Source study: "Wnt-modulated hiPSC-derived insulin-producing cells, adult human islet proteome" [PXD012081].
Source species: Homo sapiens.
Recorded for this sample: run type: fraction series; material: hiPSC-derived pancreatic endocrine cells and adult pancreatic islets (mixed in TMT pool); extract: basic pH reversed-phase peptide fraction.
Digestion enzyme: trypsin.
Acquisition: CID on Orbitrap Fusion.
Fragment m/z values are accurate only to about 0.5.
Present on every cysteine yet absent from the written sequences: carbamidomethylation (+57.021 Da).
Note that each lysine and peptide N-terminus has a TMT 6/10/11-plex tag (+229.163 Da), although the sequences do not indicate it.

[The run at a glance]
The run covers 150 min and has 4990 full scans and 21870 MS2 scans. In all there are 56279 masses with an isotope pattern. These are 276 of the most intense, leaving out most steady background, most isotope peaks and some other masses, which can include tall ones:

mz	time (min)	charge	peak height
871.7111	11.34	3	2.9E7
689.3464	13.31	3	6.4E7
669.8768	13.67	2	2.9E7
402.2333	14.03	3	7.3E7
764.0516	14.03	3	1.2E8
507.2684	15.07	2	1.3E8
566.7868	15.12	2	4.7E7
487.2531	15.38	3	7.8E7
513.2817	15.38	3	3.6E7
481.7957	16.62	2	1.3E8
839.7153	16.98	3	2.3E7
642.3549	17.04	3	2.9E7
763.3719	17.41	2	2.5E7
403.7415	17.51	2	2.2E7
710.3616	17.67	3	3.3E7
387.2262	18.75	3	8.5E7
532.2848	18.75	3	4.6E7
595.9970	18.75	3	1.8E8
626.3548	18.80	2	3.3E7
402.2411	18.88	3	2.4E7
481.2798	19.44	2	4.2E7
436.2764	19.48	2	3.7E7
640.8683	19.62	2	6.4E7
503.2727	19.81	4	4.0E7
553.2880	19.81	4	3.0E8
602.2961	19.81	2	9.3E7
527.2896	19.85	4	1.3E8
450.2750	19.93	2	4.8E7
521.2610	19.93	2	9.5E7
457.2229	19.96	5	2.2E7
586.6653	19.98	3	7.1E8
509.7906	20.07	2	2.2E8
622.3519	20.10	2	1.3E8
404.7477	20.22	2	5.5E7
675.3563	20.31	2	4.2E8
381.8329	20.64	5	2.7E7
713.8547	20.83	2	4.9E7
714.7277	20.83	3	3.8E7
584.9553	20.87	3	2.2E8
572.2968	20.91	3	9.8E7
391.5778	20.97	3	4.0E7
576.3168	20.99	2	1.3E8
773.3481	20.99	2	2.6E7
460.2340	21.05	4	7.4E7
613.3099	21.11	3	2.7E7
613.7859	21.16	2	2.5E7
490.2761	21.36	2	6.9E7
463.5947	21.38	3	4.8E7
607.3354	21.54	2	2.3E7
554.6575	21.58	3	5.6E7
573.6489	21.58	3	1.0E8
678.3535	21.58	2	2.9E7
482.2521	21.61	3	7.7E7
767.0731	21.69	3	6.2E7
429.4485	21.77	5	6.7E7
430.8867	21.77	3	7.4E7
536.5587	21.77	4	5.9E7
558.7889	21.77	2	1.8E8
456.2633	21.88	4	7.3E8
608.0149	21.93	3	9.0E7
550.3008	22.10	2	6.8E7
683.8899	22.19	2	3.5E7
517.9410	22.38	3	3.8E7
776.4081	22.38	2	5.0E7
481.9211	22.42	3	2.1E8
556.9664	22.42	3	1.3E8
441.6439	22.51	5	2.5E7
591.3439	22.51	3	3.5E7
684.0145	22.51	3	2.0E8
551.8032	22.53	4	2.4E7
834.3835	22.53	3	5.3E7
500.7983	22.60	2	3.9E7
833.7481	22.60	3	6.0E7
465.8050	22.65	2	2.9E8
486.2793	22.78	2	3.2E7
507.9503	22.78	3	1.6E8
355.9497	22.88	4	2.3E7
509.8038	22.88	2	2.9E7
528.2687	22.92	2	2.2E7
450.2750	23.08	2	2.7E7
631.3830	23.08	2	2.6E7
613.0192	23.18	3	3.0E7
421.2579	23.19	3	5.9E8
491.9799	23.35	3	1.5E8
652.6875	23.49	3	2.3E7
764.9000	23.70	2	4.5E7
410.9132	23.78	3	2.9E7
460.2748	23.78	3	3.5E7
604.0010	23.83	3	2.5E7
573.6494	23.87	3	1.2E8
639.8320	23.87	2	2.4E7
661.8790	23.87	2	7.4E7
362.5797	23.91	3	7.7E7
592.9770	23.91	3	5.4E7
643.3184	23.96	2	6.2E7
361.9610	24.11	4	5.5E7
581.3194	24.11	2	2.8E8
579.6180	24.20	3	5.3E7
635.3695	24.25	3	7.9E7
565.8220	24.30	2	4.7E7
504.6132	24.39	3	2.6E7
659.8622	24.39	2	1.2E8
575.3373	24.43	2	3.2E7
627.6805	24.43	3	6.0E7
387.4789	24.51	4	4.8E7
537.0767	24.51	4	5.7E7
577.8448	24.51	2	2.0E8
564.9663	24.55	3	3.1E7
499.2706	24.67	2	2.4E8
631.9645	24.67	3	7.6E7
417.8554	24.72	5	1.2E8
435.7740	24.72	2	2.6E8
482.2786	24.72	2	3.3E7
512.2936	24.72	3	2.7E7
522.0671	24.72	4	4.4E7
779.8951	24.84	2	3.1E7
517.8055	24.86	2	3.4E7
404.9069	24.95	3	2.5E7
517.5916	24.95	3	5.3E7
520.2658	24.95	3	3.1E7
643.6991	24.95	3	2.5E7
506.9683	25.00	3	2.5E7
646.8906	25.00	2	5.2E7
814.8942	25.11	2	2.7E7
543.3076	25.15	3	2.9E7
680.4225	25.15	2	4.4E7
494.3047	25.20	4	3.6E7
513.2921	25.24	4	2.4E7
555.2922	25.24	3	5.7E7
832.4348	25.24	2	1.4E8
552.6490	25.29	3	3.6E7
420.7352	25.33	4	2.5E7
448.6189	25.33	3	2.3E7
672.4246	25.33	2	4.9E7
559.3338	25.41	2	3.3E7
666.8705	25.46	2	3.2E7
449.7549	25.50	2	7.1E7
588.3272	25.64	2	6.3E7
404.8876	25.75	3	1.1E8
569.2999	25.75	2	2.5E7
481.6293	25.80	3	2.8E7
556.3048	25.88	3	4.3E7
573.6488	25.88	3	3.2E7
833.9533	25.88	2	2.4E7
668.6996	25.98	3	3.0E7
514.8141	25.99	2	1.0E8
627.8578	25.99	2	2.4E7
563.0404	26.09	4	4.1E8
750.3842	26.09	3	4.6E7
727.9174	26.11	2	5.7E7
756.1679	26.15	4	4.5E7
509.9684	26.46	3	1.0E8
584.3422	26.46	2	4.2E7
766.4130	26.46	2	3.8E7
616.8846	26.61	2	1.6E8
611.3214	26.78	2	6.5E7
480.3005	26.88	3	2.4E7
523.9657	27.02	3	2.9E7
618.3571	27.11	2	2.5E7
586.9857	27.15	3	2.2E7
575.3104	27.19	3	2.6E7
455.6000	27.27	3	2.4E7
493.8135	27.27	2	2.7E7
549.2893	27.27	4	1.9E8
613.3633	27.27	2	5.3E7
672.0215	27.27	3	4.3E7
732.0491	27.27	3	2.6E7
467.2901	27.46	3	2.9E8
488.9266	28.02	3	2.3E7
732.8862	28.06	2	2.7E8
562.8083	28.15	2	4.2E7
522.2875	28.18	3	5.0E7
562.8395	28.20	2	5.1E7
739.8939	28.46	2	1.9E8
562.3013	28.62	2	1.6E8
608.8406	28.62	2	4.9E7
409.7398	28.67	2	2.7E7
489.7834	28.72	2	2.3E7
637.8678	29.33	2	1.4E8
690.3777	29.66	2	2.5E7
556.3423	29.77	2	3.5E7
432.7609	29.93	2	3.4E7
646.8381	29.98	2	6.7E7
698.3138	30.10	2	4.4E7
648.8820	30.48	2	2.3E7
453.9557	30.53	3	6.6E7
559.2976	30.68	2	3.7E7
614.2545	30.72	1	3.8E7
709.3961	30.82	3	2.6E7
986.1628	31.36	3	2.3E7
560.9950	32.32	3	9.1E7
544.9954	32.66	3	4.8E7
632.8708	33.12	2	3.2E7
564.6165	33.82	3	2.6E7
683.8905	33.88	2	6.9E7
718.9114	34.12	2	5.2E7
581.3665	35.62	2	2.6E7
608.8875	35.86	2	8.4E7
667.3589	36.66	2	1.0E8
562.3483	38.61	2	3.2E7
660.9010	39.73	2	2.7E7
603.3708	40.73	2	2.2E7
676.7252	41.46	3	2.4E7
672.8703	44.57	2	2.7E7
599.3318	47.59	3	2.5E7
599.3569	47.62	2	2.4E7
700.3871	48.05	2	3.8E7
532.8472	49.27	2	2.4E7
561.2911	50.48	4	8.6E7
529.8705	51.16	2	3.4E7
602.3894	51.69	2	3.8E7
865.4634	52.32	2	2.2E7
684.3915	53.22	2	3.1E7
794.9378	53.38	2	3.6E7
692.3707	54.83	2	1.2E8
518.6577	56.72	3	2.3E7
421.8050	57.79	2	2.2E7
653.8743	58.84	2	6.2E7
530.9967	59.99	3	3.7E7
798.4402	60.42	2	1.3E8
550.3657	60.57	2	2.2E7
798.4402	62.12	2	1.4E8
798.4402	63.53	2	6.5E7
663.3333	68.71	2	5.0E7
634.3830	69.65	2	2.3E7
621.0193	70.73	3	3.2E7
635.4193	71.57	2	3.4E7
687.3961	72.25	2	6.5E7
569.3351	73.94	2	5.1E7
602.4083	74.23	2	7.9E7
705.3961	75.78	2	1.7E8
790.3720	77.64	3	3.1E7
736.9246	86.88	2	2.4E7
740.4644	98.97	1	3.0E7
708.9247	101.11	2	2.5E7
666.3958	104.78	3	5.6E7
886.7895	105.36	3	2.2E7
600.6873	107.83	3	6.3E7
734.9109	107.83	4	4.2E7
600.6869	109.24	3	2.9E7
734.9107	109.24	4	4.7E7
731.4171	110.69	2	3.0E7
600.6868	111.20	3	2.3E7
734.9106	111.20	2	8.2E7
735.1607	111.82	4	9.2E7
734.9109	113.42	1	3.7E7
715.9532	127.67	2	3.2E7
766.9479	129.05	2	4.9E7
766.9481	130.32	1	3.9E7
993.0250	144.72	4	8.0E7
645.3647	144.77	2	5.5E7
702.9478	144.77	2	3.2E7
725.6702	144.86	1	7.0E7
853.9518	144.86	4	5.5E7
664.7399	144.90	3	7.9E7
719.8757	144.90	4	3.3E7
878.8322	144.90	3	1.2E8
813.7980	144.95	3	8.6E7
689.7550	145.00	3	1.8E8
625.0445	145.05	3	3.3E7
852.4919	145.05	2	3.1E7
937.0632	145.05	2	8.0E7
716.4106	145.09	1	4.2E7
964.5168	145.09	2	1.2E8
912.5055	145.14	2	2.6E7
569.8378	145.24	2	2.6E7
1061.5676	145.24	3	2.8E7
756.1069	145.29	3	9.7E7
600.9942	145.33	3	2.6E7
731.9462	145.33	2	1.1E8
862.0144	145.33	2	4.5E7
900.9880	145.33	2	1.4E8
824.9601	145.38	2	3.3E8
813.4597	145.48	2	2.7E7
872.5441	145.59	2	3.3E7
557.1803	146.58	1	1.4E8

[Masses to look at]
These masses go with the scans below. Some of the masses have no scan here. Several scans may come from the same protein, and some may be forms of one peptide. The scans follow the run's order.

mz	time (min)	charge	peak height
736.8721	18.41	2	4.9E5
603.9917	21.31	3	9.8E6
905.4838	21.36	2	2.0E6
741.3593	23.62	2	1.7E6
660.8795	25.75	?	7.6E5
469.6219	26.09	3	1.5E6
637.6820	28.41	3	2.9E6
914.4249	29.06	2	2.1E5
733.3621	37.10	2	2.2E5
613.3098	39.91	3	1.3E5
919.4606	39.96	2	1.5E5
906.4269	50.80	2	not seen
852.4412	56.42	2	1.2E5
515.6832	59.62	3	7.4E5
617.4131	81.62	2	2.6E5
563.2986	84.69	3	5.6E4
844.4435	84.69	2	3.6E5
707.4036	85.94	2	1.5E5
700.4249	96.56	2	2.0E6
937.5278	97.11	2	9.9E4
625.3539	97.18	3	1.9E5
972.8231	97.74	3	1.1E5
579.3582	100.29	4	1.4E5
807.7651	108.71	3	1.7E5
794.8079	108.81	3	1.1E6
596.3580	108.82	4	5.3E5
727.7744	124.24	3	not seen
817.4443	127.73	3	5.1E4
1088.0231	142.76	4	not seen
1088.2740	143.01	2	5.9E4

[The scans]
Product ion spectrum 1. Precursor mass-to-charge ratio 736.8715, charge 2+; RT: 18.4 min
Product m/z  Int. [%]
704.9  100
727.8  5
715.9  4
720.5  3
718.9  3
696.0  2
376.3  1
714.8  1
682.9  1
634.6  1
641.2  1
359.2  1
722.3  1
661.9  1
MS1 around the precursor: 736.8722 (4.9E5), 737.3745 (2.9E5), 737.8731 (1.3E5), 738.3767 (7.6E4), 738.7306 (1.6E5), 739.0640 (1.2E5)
Possible sequences:
* EMTETM(+15.99)EK	70%
* EM(+15.99)TETMEK	20%
Source protein: Unconventional myosin-Va (MYO5A, Q9Y4I1)
Matched peaks (best match):
* 720.5 = b4
* 727.8 = precursor-H2O 2+

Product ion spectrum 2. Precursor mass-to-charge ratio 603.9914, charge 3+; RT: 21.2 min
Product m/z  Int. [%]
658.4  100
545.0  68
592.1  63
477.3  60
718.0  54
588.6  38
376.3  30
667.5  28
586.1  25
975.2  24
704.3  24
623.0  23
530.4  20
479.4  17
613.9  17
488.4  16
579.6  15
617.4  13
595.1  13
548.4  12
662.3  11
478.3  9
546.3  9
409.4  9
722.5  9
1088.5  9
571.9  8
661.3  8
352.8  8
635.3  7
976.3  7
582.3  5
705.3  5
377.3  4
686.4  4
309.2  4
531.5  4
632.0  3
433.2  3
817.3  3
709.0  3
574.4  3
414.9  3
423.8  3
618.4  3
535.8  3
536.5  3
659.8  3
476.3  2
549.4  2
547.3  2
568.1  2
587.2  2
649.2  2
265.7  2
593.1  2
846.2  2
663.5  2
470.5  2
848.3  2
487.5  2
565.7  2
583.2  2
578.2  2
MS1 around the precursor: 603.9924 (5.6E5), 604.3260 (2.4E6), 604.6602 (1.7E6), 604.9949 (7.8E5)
Possible sequences:
* QATDNSEISSATK	99%
Source protein: Transcriptional regulator ATRX (ATRX, P46100)
Matched peaks:
* 376.3 = y1
* 377.3 = y1 iso1
* 409.4 = y6-H2O 2+
* 414.9 = b6-H2O 2+
* 423.8 = b6 2+
* 477.3 = y2
* 478.3 = y2 iso1
* 479.4 = b7-H2O 2+
* 488.4 = b7 2+
* 530.4 = b3
* 531.5 = b3 iso1
* 545.0 = b8 2+
* 548.4 = y3
* 549.4 = y3 iso1
* 579.6 = b9-H2O 2+
* 588.6 = b9 2+
* 617.4 = y4-H2O or a4
* 623.0 = b10-H2O 2+
* 635.3 = y4
* 658.4 = b11-H2O 2+
* 667.5 = b11 2+
* 709.0 = b12-H2O 2+
* 718.0 = b12 2+
* 722.5 = y5
* 1088.5 = b8

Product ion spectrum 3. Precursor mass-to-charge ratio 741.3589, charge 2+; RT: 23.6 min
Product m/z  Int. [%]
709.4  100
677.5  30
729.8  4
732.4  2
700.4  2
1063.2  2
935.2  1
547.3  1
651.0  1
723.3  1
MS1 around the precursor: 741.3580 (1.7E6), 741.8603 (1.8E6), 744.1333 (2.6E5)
Possible sequences:
* VGLM(+15.99)CEGAPM(+15.99)R	60%
* anything else	40%
Source protein: Aminomethyltransferase, mitochondrial (AMT, P48728), if the peptide is right
Matched peaks:
* 732.4 = precursor-H2O 2+
* 935.2 = b6

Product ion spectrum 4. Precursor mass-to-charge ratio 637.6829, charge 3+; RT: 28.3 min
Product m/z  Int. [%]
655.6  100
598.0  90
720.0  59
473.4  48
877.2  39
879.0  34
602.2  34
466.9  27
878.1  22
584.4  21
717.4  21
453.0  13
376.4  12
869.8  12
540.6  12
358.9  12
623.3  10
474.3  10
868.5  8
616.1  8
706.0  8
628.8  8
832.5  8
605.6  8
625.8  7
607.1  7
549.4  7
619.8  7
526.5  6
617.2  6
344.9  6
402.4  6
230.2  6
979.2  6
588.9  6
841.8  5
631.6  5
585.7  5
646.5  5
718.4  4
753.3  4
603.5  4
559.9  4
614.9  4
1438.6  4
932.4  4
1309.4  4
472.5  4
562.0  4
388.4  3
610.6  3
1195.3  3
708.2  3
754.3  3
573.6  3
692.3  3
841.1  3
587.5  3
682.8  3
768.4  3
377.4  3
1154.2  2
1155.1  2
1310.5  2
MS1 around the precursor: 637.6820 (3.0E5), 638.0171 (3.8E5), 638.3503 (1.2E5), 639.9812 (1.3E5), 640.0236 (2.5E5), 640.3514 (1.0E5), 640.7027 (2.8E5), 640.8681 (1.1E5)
Possible sequences:
* KESEFDDEPK	99%
Source protein: Thyroid hormone receptor-associated protein 3 (THRAP3, Q9Y2W1)
Matched peaks:
* 358.9 = b2 2+
* 376.4 = y1
* 377.4 = y1 iso1
* 402.4 = b3 2+
* 466.9 = b4 2+
* 473.4 = y2
* 474.3 = y2 iso1
* 540.6 = b5 2+
* 584.4 = y3-H2O
* 587.5 = b1
* 598.0 = b6 2+
* 602.2 = y3
* 655.6 = b7 2+
* 717.4 = y4
* 718.4 = y4 iso1
* 720.0 = b8 2+
* 768.4 = b9 2+
* 832.5 = y5
* 1438.6 = b8

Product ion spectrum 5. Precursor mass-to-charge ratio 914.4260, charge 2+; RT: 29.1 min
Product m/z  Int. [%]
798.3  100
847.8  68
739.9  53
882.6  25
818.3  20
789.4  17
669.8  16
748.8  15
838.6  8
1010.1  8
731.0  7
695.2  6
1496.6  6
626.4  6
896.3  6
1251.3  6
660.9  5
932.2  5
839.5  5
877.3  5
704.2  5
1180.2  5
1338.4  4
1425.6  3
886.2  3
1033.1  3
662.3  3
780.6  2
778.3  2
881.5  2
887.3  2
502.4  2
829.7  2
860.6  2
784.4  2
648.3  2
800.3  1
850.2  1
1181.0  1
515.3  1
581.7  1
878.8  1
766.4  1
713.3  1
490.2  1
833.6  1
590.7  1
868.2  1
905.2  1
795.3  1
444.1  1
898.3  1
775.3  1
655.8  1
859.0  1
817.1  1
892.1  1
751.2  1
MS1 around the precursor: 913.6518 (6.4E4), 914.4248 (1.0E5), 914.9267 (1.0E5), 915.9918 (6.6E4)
Possible sequences:
* GSGACGVNTM(+15.99)ASSAVVD	90%
Source protein: Cathepsin F (CTSF, Q9UBX1)
Matched peaks:
* 662.3 = b5
* 818.3 = b7
* 896.3 = y9
* 932.2 = b8
* 1010.1 = y10
* 1033.1 = b9
* 1180.2 = b10
* 1251.3 = b11
* 1338.4 = b12
* 1425.6 = b13
* 1496.6 = b14

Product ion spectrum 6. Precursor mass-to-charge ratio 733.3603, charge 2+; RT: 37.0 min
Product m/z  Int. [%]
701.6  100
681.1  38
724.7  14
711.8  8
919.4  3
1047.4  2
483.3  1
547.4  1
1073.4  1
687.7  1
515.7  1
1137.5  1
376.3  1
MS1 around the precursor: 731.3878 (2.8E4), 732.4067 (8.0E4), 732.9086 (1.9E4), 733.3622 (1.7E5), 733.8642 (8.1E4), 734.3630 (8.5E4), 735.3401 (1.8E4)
Possible sequences:
* VGLMCEGAPM(+15.99)R	90%
Source protein: Aminomethyltransferase, mitochondrial (AMT, P48728)
Matched peaks:
* 724.7 = precursor-H2O 2+
* 919.4 = b6
* 1047.4 = b8

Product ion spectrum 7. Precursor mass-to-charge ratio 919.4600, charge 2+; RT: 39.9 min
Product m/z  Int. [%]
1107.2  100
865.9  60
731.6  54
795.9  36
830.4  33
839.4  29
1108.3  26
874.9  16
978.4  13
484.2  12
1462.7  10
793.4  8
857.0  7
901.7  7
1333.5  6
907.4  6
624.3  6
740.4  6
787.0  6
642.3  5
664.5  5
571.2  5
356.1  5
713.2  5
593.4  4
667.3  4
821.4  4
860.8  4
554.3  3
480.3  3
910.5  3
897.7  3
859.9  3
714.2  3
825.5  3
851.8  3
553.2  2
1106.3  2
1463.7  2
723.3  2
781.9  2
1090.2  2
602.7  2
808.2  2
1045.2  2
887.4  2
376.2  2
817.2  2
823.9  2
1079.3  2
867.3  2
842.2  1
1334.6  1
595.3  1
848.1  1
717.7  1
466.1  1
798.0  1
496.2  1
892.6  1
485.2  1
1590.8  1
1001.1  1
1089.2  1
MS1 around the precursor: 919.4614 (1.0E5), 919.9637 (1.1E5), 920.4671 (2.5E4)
Possible sequences:
* LHLAENAEPEEQSAA	99%
Source protein: Coiled-coil domain-containing protein 28B (CCDC28B, Q9BUN5)
Matched peaks:
* 480.3 = b2
* 593.4 = b3
* 664.5 = b4
* 713.2 = y7-H2O
* 731.6 = y7 or b11 2+
* 793.4 = b5
* 795.9 = b12 2+
* 830.4 = b13-H2O 2+
* 839.4 = b13 2+
* 865.9 = b14-H2O 2+
* 874.9 = b14 2+
* 907.4 = b6
* 910.5 = precursor-H2O 2+
* 978.4 = b7
* 1107.2 = b8
* 1108.3 = b8 iso1
* 1333.5 = b10
* 1334.6 = b10 iso1
* 1462.7 = b11
* 1463.7 = b11 iso1

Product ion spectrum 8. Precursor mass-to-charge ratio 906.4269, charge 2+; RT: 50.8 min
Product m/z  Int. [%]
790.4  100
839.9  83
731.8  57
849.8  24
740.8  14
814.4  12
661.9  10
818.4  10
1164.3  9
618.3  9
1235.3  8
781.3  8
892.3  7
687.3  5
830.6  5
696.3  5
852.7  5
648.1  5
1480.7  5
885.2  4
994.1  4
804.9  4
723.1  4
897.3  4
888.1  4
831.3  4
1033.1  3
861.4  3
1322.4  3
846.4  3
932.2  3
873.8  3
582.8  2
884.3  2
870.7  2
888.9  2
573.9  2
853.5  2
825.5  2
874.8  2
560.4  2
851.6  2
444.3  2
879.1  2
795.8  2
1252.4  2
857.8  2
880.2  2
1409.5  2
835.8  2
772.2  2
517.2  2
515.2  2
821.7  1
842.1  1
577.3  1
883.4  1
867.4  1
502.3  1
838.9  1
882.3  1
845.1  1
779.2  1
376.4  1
Compared with scan 5, the neutral mass is about 16.00 Da lighter. The peaks in common include scan 5's b5, b7, b8 and b9. Moved by the same mass: that scan's b10 to 1164.3, b11 to 1235.3, b12 to 1322.4, b14 to 1480.7, y10 to 994.1.
Possible sequences:
* GSGACGVNTMASSAVVD	90%
Source protein: Cathepsin F (CTSF, Q9UBX1)
Matched peaks:
* 648.1 = y7
* 661.9 = b5
* 818.4 = b7
* 897.3 = precursor-H2O 2+
* 932.2 = b8
* 994.1 = y10
* 1033.1 = b9
* 1164.3 = b10
* 1235.3 = b11
* 1322.4 = b12
* 1480.7 = b14

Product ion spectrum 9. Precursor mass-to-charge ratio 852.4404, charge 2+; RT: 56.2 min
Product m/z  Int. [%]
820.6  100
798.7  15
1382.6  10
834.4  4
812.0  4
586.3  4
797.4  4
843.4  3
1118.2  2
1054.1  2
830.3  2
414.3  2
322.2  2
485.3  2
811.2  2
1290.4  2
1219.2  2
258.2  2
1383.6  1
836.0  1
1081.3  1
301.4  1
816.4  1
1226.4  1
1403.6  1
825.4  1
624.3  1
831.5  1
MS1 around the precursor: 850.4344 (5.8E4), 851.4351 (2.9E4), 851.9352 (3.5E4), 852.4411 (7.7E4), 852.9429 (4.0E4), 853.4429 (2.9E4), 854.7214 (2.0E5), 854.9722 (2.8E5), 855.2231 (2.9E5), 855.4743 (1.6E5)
Possible sequences:
* AIATPNQGVWDM(+15.99)R	99%
Source protein: Protein argonaute-1 (AGO1, Q9UL18)
Matched peaks:
* 322.2 = y2
* 414.3 = b2
* 485.3 = b3
* 586.3 = b4
* 797.4 = b6
* 843.4 = precursor-H2O 2+
* 1118.2 = y9
* 1382.6 = b11
* 1383.6 = b11 iso1

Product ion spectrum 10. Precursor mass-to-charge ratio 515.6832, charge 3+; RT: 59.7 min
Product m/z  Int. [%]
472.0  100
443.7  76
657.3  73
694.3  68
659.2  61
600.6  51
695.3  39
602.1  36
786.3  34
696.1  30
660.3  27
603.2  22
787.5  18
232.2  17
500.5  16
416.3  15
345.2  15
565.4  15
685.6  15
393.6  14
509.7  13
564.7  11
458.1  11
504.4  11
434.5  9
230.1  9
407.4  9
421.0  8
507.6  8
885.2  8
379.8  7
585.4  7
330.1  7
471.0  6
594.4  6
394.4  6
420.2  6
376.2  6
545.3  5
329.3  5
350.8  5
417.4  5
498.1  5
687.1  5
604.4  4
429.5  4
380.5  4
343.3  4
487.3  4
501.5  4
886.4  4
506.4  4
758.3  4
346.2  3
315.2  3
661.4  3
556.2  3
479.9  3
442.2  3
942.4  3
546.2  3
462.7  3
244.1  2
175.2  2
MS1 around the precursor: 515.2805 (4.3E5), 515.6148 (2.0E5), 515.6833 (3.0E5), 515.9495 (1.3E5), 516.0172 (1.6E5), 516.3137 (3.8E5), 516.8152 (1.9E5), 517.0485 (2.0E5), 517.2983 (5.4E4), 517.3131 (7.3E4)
Possible sequences:
* IIKEVQK	65%
* LKLEVQK	10%
* anything else	25%
Matched peaks (best match):
* 315.2 = a1
* 343.3 = b1
* 376.2 = y1
* 407.4 = b3 2+
* 472.0 = b4 2+
* 487.3 = y2-NH3
* 504.4 = y2
* 509.7 = precursor-H2O 3+
* 545.3 = y5 2+
* 602.1 = y6 2+

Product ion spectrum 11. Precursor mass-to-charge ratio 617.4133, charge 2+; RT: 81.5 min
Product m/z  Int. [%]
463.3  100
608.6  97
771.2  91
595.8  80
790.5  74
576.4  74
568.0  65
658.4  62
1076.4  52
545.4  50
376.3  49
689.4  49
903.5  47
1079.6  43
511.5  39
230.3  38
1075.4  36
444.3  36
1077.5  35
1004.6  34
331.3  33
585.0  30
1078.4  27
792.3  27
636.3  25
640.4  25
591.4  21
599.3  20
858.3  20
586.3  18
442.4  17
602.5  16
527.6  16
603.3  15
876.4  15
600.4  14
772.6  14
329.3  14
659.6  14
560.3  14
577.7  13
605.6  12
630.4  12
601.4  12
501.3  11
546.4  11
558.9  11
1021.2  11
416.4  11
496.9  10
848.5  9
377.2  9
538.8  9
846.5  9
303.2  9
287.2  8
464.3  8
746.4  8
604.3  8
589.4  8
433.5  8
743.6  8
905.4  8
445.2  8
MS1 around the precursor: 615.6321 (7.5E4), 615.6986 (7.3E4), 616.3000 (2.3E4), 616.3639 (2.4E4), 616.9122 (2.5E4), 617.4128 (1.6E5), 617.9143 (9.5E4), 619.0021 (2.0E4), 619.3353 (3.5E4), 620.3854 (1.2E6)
Possible sequences:
* TLTLISK	85%
* TLTLLSK	10%
Source protein: Ras GTPase-activating protein 2 (RASA2, Q15283) (or a close relative)
Matched peaks (best match):
* 303.2 = a1
* 331.3 = b1
* 376.3 = y1
* 377.2 = y1 iso1
* 416.4 = a2
* 444.3 = b2
* 463.3 = y2
* 464.3 = y2 iso1
* 545.4 = b3
* 546.4 = b3 iso1
* 576.4 = y3
* 608.6 = precursor-H2O 2+
* 630.4 = a4
* 640.4 = b4-H2O
* 658.4 = b4
* 689.4 = y4
* 743.6 = a5
* 790.5 = y5
* 903.5 = y6

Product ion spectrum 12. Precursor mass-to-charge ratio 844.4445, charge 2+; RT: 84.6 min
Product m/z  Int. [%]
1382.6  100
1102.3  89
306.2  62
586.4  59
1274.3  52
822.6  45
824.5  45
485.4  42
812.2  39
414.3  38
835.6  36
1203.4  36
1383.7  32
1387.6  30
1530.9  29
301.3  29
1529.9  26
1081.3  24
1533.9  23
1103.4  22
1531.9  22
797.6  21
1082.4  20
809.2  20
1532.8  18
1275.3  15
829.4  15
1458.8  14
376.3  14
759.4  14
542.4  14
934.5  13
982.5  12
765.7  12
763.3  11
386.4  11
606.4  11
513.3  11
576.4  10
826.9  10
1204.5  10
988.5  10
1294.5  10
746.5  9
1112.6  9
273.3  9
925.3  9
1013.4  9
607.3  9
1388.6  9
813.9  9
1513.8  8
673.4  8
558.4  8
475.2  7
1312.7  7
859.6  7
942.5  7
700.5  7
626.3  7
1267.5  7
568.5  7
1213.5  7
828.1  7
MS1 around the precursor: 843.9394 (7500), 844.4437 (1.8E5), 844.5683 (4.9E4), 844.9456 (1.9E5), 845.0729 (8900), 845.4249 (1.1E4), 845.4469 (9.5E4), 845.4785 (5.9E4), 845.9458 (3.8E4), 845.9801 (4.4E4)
Against scan 9, this peptide measures about 15.99 Da lighter. Shared peaks include scan 9's b2, b3, b4, b6 and b11. Shifted by that mass: that scan's y2 to 306.2, y9 to 1102.3.
Possible sequences:
* AIATPNQGVWDMR	99%
Source protein: Protein argonaute-1 (AGO1, Q9UL18)
Matched peaks:
* 273.3 = a1
* 301.3 = b1
* 306.2 = y2
* 386.4 = a2
* 414.3 = b2
* 485.4 = b3
* 558.4 = a4
* 568.5 = b4-H2O
* 586.4 = b4
* 763.3 = y6
* 797.6 = b6
* 835.6 = precursor-H2O 2+
* 925.3 = b7
* 982.5 = b8
* 988.5 = y8-NH3
* 1102.3 = y9
* 1103.4 = y9 iso1
* 1203.4 = y10
* 1204.5 = y10 iso1
* 1267.5 = b10
* 1274.3 = y11
* 1275.3 = y11 iso1
* 1382.6 = b11
* 1383.7 = b11 iso1
* 1387.6 = y12
* 1388.6 = y12 iso1
* 1513.8 = b12

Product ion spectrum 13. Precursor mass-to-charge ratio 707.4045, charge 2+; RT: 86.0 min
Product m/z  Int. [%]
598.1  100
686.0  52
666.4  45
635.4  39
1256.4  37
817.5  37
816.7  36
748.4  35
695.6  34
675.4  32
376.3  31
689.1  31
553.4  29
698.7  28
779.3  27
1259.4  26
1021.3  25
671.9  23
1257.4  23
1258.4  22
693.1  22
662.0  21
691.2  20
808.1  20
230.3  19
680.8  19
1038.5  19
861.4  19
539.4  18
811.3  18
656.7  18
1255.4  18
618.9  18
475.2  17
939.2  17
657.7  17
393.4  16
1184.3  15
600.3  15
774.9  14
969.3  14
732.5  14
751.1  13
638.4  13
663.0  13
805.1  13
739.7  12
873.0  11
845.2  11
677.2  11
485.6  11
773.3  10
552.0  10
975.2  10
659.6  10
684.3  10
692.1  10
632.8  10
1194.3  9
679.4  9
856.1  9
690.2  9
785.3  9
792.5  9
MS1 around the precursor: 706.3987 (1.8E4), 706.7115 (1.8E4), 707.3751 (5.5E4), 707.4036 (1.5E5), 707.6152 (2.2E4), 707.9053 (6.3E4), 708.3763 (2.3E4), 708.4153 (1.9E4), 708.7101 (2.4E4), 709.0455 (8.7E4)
Possible sequences:
* YCLICVK	99%
Source protein: Lysine-specific demethylase PHF2 (PHF2, O75151)
Matched peaks:
* 376.3 = y1
* 393.4 = b1
* 475.2 = y2
* 553.4 = b2
* 635.4 = y3
* 638.4 = a3
* 666.4 = b3
* 698.7 = precursor-H2O 2+
* 748.4 = y4
* 779.3 = b4
* 861.4 = y5
* 1038.5 = b6

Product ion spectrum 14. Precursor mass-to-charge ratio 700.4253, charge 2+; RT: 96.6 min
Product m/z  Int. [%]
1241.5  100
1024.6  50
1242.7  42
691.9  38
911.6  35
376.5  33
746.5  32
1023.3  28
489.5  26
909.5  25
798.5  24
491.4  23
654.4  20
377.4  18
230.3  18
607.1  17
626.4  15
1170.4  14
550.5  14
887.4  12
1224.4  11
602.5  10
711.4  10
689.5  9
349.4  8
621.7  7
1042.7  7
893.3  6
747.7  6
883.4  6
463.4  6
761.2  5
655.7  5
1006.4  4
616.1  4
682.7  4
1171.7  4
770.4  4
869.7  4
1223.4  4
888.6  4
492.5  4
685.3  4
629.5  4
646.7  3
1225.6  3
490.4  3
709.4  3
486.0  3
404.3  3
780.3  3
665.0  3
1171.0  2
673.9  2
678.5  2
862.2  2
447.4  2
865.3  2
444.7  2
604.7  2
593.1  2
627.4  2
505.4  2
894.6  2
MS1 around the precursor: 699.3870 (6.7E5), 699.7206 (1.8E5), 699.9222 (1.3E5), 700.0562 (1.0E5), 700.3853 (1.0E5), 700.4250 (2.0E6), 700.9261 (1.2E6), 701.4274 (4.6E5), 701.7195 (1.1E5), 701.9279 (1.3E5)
Possible sequences:
* FNYGSIIK	90%
Source protein: Carboxypeptidase A1 (CPA1, P15085)
Matched peaks:
* 349.4 = a1
* 376.5 = y1
* 463.4 = a2
* 489.5 = y2
* 490.4 = y2 iso1
* 491.4 = b2
* 492.5 = b2 iso1
* 602.5 = y3
* 626.4 = a3
* 654.4 = b3
* 689.5 = y4
* 691.9 = precursor-H2O 2+
* 711.4 = b4
* 746.5 = y5
* 747.7 = y5 iso1
* 780.3 = b5-H2O
* 798.5 = b5
* 894.6 = b6-NH3
* 909.5 = y6
* 911.6 = b6
* 1024.6 = b7

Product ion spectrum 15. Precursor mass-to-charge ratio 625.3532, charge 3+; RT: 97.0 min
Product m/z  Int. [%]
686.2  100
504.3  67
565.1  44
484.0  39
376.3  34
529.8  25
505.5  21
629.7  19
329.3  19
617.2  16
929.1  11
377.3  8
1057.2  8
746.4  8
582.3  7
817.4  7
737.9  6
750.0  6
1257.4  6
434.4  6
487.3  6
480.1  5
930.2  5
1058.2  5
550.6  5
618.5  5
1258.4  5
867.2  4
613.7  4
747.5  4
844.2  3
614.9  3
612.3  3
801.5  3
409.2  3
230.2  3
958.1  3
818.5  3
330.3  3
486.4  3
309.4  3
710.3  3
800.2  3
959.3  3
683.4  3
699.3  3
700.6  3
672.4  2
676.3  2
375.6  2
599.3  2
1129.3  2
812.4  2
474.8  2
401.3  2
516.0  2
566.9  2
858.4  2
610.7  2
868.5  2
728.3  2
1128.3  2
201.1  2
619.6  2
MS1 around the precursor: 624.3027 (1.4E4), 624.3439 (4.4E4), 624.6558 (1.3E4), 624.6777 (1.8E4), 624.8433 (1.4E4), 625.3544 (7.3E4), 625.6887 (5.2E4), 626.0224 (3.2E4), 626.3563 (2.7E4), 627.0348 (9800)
Possible sequences:
* VPGVTDCVAEIQK	99%
Source protein: Nucleosome-remodeling factor subunit BPTF (BPTF, Q12830)
Matched peaks:
* 329.3 = b1
* 376.3 = y1
* 377.3 = y1 iso1
* 504.3 = y2
* 505.5 = y2 iso1
* 529.8 = y7-H2O 2+ or b8 2+
* 565.1 = b9 2+
* 582.3 = b4
* 599.3 = y3-H2O
* 617.2 = y3
* 629.7 = b10 2+
* 683.4 = b5
* 686.2 = b11 2+
* 746.4 = y4
* 747.5 = y4 iso1
* 750.0 = b12 2+
* 817.4 = y5
* 818.5 = y5 iso1

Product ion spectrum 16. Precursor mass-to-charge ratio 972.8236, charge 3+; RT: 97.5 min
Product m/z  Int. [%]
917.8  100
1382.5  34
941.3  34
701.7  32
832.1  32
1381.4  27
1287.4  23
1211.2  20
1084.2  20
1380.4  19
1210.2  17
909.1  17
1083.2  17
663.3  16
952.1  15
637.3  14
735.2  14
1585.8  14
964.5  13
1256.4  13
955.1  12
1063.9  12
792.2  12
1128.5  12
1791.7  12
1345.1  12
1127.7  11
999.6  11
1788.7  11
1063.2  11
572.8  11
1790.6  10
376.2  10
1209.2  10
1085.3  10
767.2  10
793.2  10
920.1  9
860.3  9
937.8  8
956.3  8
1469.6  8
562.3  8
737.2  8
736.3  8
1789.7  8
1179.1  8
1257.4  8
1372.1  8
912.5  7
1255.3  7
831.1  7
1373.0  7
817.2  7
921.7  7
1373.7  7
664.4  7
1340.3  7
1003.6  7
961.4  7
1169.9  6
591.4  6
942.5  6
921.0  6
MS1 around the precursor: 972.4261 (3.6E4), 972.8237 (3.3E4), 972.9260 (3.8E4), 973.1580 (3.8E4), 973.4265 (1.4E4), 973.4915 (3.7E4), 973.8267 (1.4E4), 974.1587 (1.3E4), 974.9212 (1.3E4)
Possible sequences:
* DALQKEEEMEGDYQETWK	99%
Source protein: Elongin-A (ELOA, Q14241)
Matched peaks:
* 376.2 = y1
* 562.3 = y2
* 663.3 = y3
* 664.4 = y3 iso1
* 701.7 = b8 2+
* 767.2 = b9 2+
* 792.2 = y4
* 831.1 = b10 2+
* 860.3 = b11 2+
* 917.8 = b12 2+
* 952.1 = y13 2+
* 1063.2 = b14 2+
* 1083.2 = y6
* 1127.7 = b15 2+
* 1255.3 = y8
* 1373.7 = a8

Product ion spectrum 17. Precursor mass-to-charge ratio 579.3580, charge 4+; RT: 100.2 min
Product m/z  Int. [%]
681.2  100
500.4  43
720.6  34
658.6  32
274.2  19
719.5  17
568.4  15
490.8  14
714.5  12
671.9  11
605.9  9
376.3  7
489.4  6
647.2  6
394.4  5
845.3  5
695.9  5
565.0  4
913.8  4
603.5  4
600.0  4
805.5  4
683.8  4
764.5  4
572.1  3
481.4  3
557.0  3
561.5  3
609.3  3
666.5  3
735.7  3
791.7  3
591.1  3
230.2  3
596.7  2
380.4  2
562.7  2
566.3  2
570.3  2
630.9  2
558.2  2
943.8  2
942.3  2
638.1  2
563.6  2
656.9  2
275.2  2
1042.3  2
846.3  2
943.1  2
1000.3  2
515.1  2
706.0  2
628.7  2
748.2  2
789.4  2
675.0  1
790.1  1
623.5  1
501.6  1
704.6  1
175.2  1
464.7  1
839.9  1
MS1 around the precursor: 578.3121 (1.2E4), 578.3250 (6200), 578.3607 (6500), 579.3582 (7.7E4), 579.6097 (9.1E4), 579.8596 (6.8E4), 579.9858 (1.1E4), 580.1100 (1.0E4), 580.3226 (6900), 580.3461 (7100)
Possible sequences:
* ISKPDLKPFTPEVR	99%
Source protein: Microtubule-associated protein 1A (MAP1A, P78559)
Matched peaks:
* 274.2 = y2
* 394.4 = b3 2+
* 490.8 = b7 3+
* 500.4 = y4
* 557.0 = b6 2+
* 605.9 = b10 3+
* 658.6 = y9 2+
* 681.2 = b12 3+
* 714.5 = b13 3+
* 735.7 = b7 2+
* 764.5 = y11 2+

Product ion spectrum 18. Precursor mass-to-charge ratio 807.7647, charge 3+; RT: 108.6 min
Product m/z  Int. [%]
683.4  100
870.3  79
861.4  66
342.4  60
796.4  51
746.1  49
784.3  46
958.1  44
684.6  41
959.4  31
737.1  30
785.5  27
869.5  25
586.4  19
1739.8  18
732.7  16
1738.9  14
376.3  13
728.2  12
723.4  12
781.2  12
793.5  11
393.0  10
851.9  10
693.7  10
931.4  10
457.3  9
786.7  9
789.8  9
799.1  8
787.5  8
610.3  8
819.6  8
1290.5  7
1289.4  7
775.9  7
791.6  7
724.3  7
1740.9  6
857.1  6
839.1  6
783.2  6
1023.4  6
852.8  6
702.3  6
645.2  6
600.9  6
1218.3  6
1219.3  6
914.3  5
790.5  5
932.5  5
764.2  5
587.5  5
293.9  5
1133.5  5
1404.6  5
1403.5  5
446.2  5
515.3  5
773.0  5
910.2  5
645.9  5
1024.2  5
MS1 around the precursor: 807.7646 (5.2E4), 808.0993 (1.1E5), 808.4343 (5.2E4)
Possible sequences:
* GNIDNNTPYANSFTPPIK	99%
Source protein: EGF-like repeat and discoidin I-like domain-containing protein 3 (EDIL3, O43854)
Matched peaks:
* 293.9 = y3 2+
* 342.4 = y4 2+
* 376.3 = y1
* 393.0 = y5 2+
* 586.4 = y3
* 587.5 = y3 iso1
* 600.9 = b9-H2O 2+
* 645.2 = b10 2+
* 683.4 = y4
* 684.6 = y4 iso1
* 693.7 = b11-H2O 2+ or b11-NH3 2+
* 702.3 = b11 2+
* 723.4 = y11-H2O 2+
* 732.7 = y11 2+
* 737.1 = b12-H2O 2+
* 746.1 = b12 2+
* 783.2 = y12 2+
* 784.3 = y5
* 785.5 = y5 iso1
* 819.6 = b13 2+
* 870.3 = b14 2+
* 931.4 = y6
* 932.5 = y6 iso1
* 958.1 = b16-H2O 2+
* 1023.4 = b17 2+
* 1403.5 = b11
* 1404.6 = b11 iso1
* 1738.9 = b14
* 1739.8 = b14 iso1

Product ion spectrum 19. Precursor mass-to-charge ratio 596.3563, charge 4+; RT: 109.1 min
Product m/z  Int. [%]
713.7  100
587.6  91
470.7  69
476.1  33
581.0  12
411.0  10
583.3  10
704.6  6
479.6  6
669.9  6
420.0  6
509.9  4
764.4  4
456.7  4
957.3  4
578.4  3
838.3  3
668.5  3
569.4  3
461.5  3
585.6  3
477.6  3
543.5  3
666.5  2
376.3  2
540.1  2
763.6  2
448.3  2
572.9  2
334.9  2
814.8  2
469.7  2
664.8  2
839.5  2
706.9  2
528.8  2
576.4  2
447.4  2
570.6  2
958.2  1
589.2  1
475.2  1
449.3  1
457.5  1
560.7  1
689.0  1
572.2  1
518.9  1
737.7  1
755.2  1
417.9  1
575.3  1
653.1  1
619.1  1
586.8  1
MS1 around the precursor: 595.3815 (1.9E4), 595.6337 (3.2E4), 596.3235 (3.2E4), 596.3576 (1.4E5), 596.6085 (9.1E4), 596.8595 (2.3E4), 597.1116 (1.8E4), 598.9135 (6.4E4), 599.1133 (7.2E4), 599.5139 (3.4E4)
Possible sequences:
* LLIVSTTPYSEKDTK	99%
Source protein: RuvB-like 2 (RUVBL2, Q9Y230)
Matched peaks:
* 376.3 = y1
* 476.1 = y8 3+
* 479.6 = b7 2+
* 540.1 = y5 2+
* 569.4 = b3
* 583.3 = y6 2+
* 668.5 = b4
* 713.7 = y8 2+

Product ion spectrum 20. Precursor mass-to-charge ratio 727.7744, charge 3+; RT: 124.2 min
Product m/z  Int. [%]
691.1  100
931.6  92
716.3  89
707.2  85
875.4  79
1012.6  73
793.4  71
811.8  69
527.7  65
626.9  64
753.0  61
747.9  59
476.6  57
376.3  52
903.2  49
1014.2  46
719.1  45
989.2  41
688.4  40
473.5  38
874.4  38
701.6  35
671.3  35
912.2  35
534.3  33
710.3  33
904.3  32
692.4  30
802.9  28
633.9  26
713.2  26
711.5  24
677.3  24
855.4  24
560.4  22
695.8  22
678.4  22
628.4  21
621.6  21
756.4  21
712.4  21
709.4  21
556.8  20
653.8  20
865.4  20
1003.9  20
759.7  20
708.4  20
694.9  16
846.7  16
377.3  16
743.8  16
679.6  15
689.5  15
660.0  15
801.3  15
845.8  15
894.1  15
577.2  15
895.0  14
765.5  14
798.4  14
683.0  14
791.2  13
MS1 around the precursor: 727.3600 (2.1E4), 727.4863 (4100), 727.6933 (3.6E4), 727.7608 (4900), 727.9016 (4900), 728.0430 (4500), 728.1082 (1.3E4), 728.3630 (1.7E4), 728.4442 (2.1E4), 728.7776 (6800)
Possible sequences:
* RVLGILGDVNNIQSPK	99%
Source protein: Ral GTPase-activating protein subunit alpha-2 (RALGAPA2, Q2PPJ7)
Matched peaks:
* 376.3 = y1
* 377.3 = y1 iso1
* 473.5 = y2
* 527.7 = b8 2+
* 560.4 = y3
* 577.2 = b9 2+
* 633.9 = b10 2+
* 688.4 = y4
* 689.5 = y4 iso1
* 691.1 = b11 2+
* 747.9 = b12 2+
* 811.8 = b13 2+
* 855.4 = b14 2+

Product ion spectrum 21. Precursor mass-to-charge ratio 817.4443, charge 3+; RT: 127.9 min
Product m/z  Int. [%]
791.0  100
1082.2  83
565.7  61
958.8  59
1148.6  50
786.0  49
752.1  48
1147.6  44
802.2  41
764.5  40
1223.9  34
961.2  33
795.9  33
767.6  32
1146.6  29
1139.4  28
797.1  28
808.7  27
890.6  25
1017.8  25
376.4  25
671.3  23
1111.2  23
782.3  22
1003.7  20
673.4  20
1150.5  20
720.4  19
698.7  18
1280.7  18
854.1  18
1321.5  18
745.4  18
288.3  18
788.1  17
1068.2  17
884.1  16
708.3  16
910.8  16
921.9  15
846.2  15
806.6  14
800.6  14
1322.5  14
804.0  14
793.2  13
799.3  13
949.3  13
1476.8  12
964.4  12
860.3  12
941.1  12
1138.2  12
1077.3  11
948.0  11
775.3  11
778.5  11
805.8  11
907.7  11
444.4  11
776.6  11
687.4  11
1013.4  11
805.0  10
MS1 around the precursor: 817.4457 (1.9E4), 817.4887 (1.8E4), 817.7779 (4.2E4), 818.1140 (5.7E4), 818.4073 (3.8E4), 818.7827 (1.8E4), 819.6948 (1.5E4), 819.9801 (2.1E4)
Possible sequences:
* SQFQVEEEDIEKLEIR	99%
Source protein: Ras GTPase-activating protein 2 (RASA2, Q15283)
Matched peaks:
* 288.3 = y2
* 444.4 = y5 2+
* 565.7 = y7 2+
* 687.4 = y9 2+
* 720.4 = b4
* 752.1 = y10 2+
* 782.3 = b11 2+
* 961.2 = b12 2+
* 1003.7 = y14 2+
* 1017.8 = b13 2+
* 1082.2 = b14 2+
* 1321.5 = b9
* 1322.5 = b9 iso1

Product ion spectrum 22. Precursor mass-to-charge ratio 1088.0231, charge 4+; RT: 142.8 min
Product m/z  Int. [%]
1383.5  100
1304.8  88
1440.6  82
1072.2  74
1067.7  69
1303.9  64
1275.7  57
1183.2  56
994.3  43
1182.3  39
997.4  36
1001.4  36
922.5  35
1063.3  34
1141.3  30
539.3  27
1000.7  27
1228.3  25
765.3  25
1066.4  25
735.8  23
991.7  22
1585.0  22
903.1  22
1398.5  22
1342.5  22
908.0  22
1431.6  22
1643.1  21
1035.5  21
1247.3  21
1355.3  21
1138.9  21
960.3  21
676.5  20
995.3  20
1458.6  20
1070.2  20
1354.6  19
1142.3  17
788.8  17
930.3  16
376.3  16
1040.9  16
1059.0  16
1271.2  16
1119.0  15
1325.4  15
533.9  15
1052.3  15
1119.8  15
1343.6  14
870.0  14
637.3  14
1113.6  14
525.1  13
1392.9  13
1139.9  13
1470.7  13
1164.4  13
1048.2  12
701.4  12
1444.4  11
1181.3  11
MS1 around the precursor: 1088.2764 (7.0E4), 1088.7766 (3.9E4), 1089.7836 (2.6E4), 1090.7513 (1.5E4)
Possible sequences:
* FM(+15.99)IQGGDFSNQNGTGGESIYGEKFEDENFHYK	99%
Source protein: Peptidyl-prolyl cis-trans isomerase D (PPID, Q08752)
Matched peaks:
* 376.3 = y1
* 533.9 = y6 2+
* 539.3 = y2
* 637.3 = b3
* 676.5 = y3
* 765.3 = b4
* 870.0 = y18 3+
* 908.0 = y10 2+
* 922.5 = y20 3+
* 994.3 = b7
* 995.3 = b7 iso1
* 1066.4 = y6
* 1070.2 = y24 3+
* 1138.9 = y14 2+
* 1141.3 = b8
* 1142.3 = b8 iso1
* 1164.4 = y7-NH3
* 1181.3 = y7
* 1182.3 = y15 2+
* 1228.3 = b9
* 1247.3 = y16 2+
* 1275.7 = y17 2+
* 1303.9 = y18 2+
* 1325.4 = b10-NH3 or b31 3+
* 1342.5 = b10
* 1343.6 = b10 iso1
* 1354.6 = y19 2+
* 1383.5 = y20 2+
* 1440.6 = y21 2+
* 1470.7 = b11
* 1585.0 = b25 2+

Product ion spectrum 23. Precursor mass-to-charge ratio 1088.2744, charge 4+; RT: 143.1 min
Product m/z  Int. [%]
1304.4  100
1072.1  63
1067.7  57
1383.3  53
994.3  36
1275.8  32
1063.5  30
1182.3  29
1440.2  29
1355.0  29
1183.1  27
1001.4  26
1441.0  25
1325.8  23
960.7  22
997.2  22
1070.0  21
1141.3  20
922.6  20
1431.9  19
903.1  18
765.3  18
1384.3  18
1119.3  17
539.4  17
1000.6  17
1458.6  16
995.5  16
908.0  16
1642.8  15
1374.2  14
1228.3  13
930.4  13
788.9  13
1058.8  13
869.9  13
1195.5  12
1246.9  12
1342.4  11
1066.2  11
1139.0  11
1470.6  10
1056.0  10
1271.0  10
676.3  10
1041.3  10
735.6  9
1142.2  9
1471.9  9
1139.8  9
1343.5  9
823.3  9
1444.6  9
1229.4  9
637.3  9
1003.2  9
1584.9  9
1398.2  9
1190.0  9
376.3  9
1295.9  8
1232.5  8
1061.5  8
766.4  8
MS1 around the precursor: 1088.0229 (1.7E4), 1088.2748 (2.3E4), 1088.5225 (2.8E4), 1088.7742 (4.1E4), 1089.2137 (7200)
Possible sequences:
* FM(+15.99)IQGGDFSNQNGTGGESIYGEKFEDENFHYK with an M+1 precursor	75%
* anything else	25%
Source protein: Peptidyl-prolyl cis-trans isomerase D (PPID, Q08752), if the peptide is right
Matched peaks:
* 376.3 = y1
* 539.4 = y2
* 637.3 = b3
* 676.3 = y3
* 765.3 = b4
* 766.4 = b4 iso1
* 823.3 = y4
* 869.9 = y18 3+
* 908.0 = y10 2+
* 922.6 = y20 3+
* 960.7 = y21 3+
* 994.3 = b7
* 1003.2 = y22 3+
* 1041.3 = y23 3+
* 1066.2 = y6
* 1119.3 = y25 3+
* 1139.0 = y14 2+
* 1141.3 = b8
* 1142.2 = b8 iso1
* 1228.3 = b9
* 1229.4 = b9 iso1
* 1246.9 = y16 2+
* 1271.0 = b30 3+
* 1275.8 = y17 2+ or y30 3+
* 1304.4 = y18 2+
* 1342.4 = b10
* 1343.5 = b10 iso1
* 1355.0 = y19 2+
* 1383.3 = y20 2+
* 1440.2 = y21 2+
* 1470.6 = b11
* 1584.9 = b25 2+

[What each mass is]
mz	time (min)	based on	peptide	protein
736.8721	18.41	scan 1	EMTETM(+15.99)EK (site uncertain)	MYO5A
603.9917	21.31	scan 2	QATDNSEISSATK	ATRX
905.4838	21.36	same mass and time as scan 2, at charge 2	QATDNSEISSATK	ATRX
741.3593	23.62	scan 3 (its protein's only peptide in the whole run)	VGLM(+15.99)CEGAPM(+15.99)R (uncertain)	AMT, if the peptide is right (rests on one peptide)
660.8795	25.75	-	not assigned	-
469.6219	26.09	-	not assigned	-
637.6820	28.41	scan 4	KESEFDDEPK	THRAP3
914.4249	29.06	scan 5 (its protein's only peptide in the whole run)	GSGACGVNTM(+15.99)ASSAVVD	CTSF (rests on one peptide)
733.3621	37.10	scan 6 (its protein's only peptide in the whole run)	VGLMCEGAPM(+15.99)R	AMT (rests on one peptide)
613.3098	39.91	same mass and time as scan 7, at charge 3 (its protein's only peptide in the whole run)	LHLAENAEPEEQSAA	CCDC28B (rests on one peptide)
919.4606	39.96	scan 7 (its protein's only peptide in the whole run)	LHLAENAEPEEQSAA	CCDC28B (rests on one peptide)
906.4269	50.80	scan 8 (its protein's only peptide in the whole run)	GSGACGVNTMASSAVVD	CTSF (rests on one peptide)
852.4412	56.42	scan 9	AIATPNQGVWDM(+15.99)R	AGO1
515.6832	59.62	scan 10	IIKEVQK (uncertain)	-
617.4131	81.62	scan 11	TLTLISK	RASA2 (or a close relative)
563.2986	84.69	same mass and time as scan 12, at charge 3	AIATPNQGVWDMR	AGO1
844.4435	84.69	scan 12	AIATPNQGVWDMR	AGO1
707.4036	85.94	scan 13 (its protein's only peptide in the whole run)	YCLICVK	PHF2 (rests on one peptide)
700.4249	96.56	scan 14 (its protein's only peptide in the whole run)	FNYGSIIK	CPA1 (rests on one peptide)
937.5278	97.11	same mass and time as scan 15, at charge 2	VPGVTDCVAEIQK	BPTF
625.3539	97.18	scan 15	VPGVTDCVAEIQK	BPTF
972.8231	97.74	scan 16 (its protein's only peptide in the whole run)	DALQKEEEMEGDYQETWK	ELOA (rests on one peptide)
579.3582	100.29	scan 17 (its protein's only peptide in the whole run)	ISKPDLKPFTPEVR	MAP1A (rests on one peptide)
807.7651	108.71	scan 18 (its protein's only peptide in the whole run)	GNIDNNTPYANSFTPPIK	EDIL3 (rests on one peptide)
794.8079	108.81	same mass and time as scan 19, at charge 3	LLIVSTTPYSEKDTK	RUVBL2
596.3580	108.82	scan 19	LLIVSTTPYSEKDTK	RUVBL2
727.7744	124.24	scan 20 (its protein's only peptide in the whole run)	RVLGILGDVNNIQSPK	RALGAPA2 (rests on one peptide)
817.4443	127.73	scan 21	SQFQVEEEDIEKLEIR	RASA2
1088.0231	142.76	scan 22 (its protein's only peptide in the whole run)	FM(+15.99)IQGGDFSNQNGTGGESIYGEKFEDENFHYK	PPID (rests on one peptide)
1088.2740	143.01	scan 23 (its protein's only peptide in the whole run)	FM(+15.99)IQGGDFSNQNGTGGESIYGEKFEDENFHYK with an M+1 precursor (uncertain)	PPID, if the peptide is right (rests on one peptide)

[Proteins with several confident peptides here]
- Scans 11 and 21: 2 peptides of Ras GTPase-activating protein 2 (RASA2, Q15283). These scans cover residues 239-254 and 537-543 of its 850 residues. 1 of the peptides could also come from a close relative.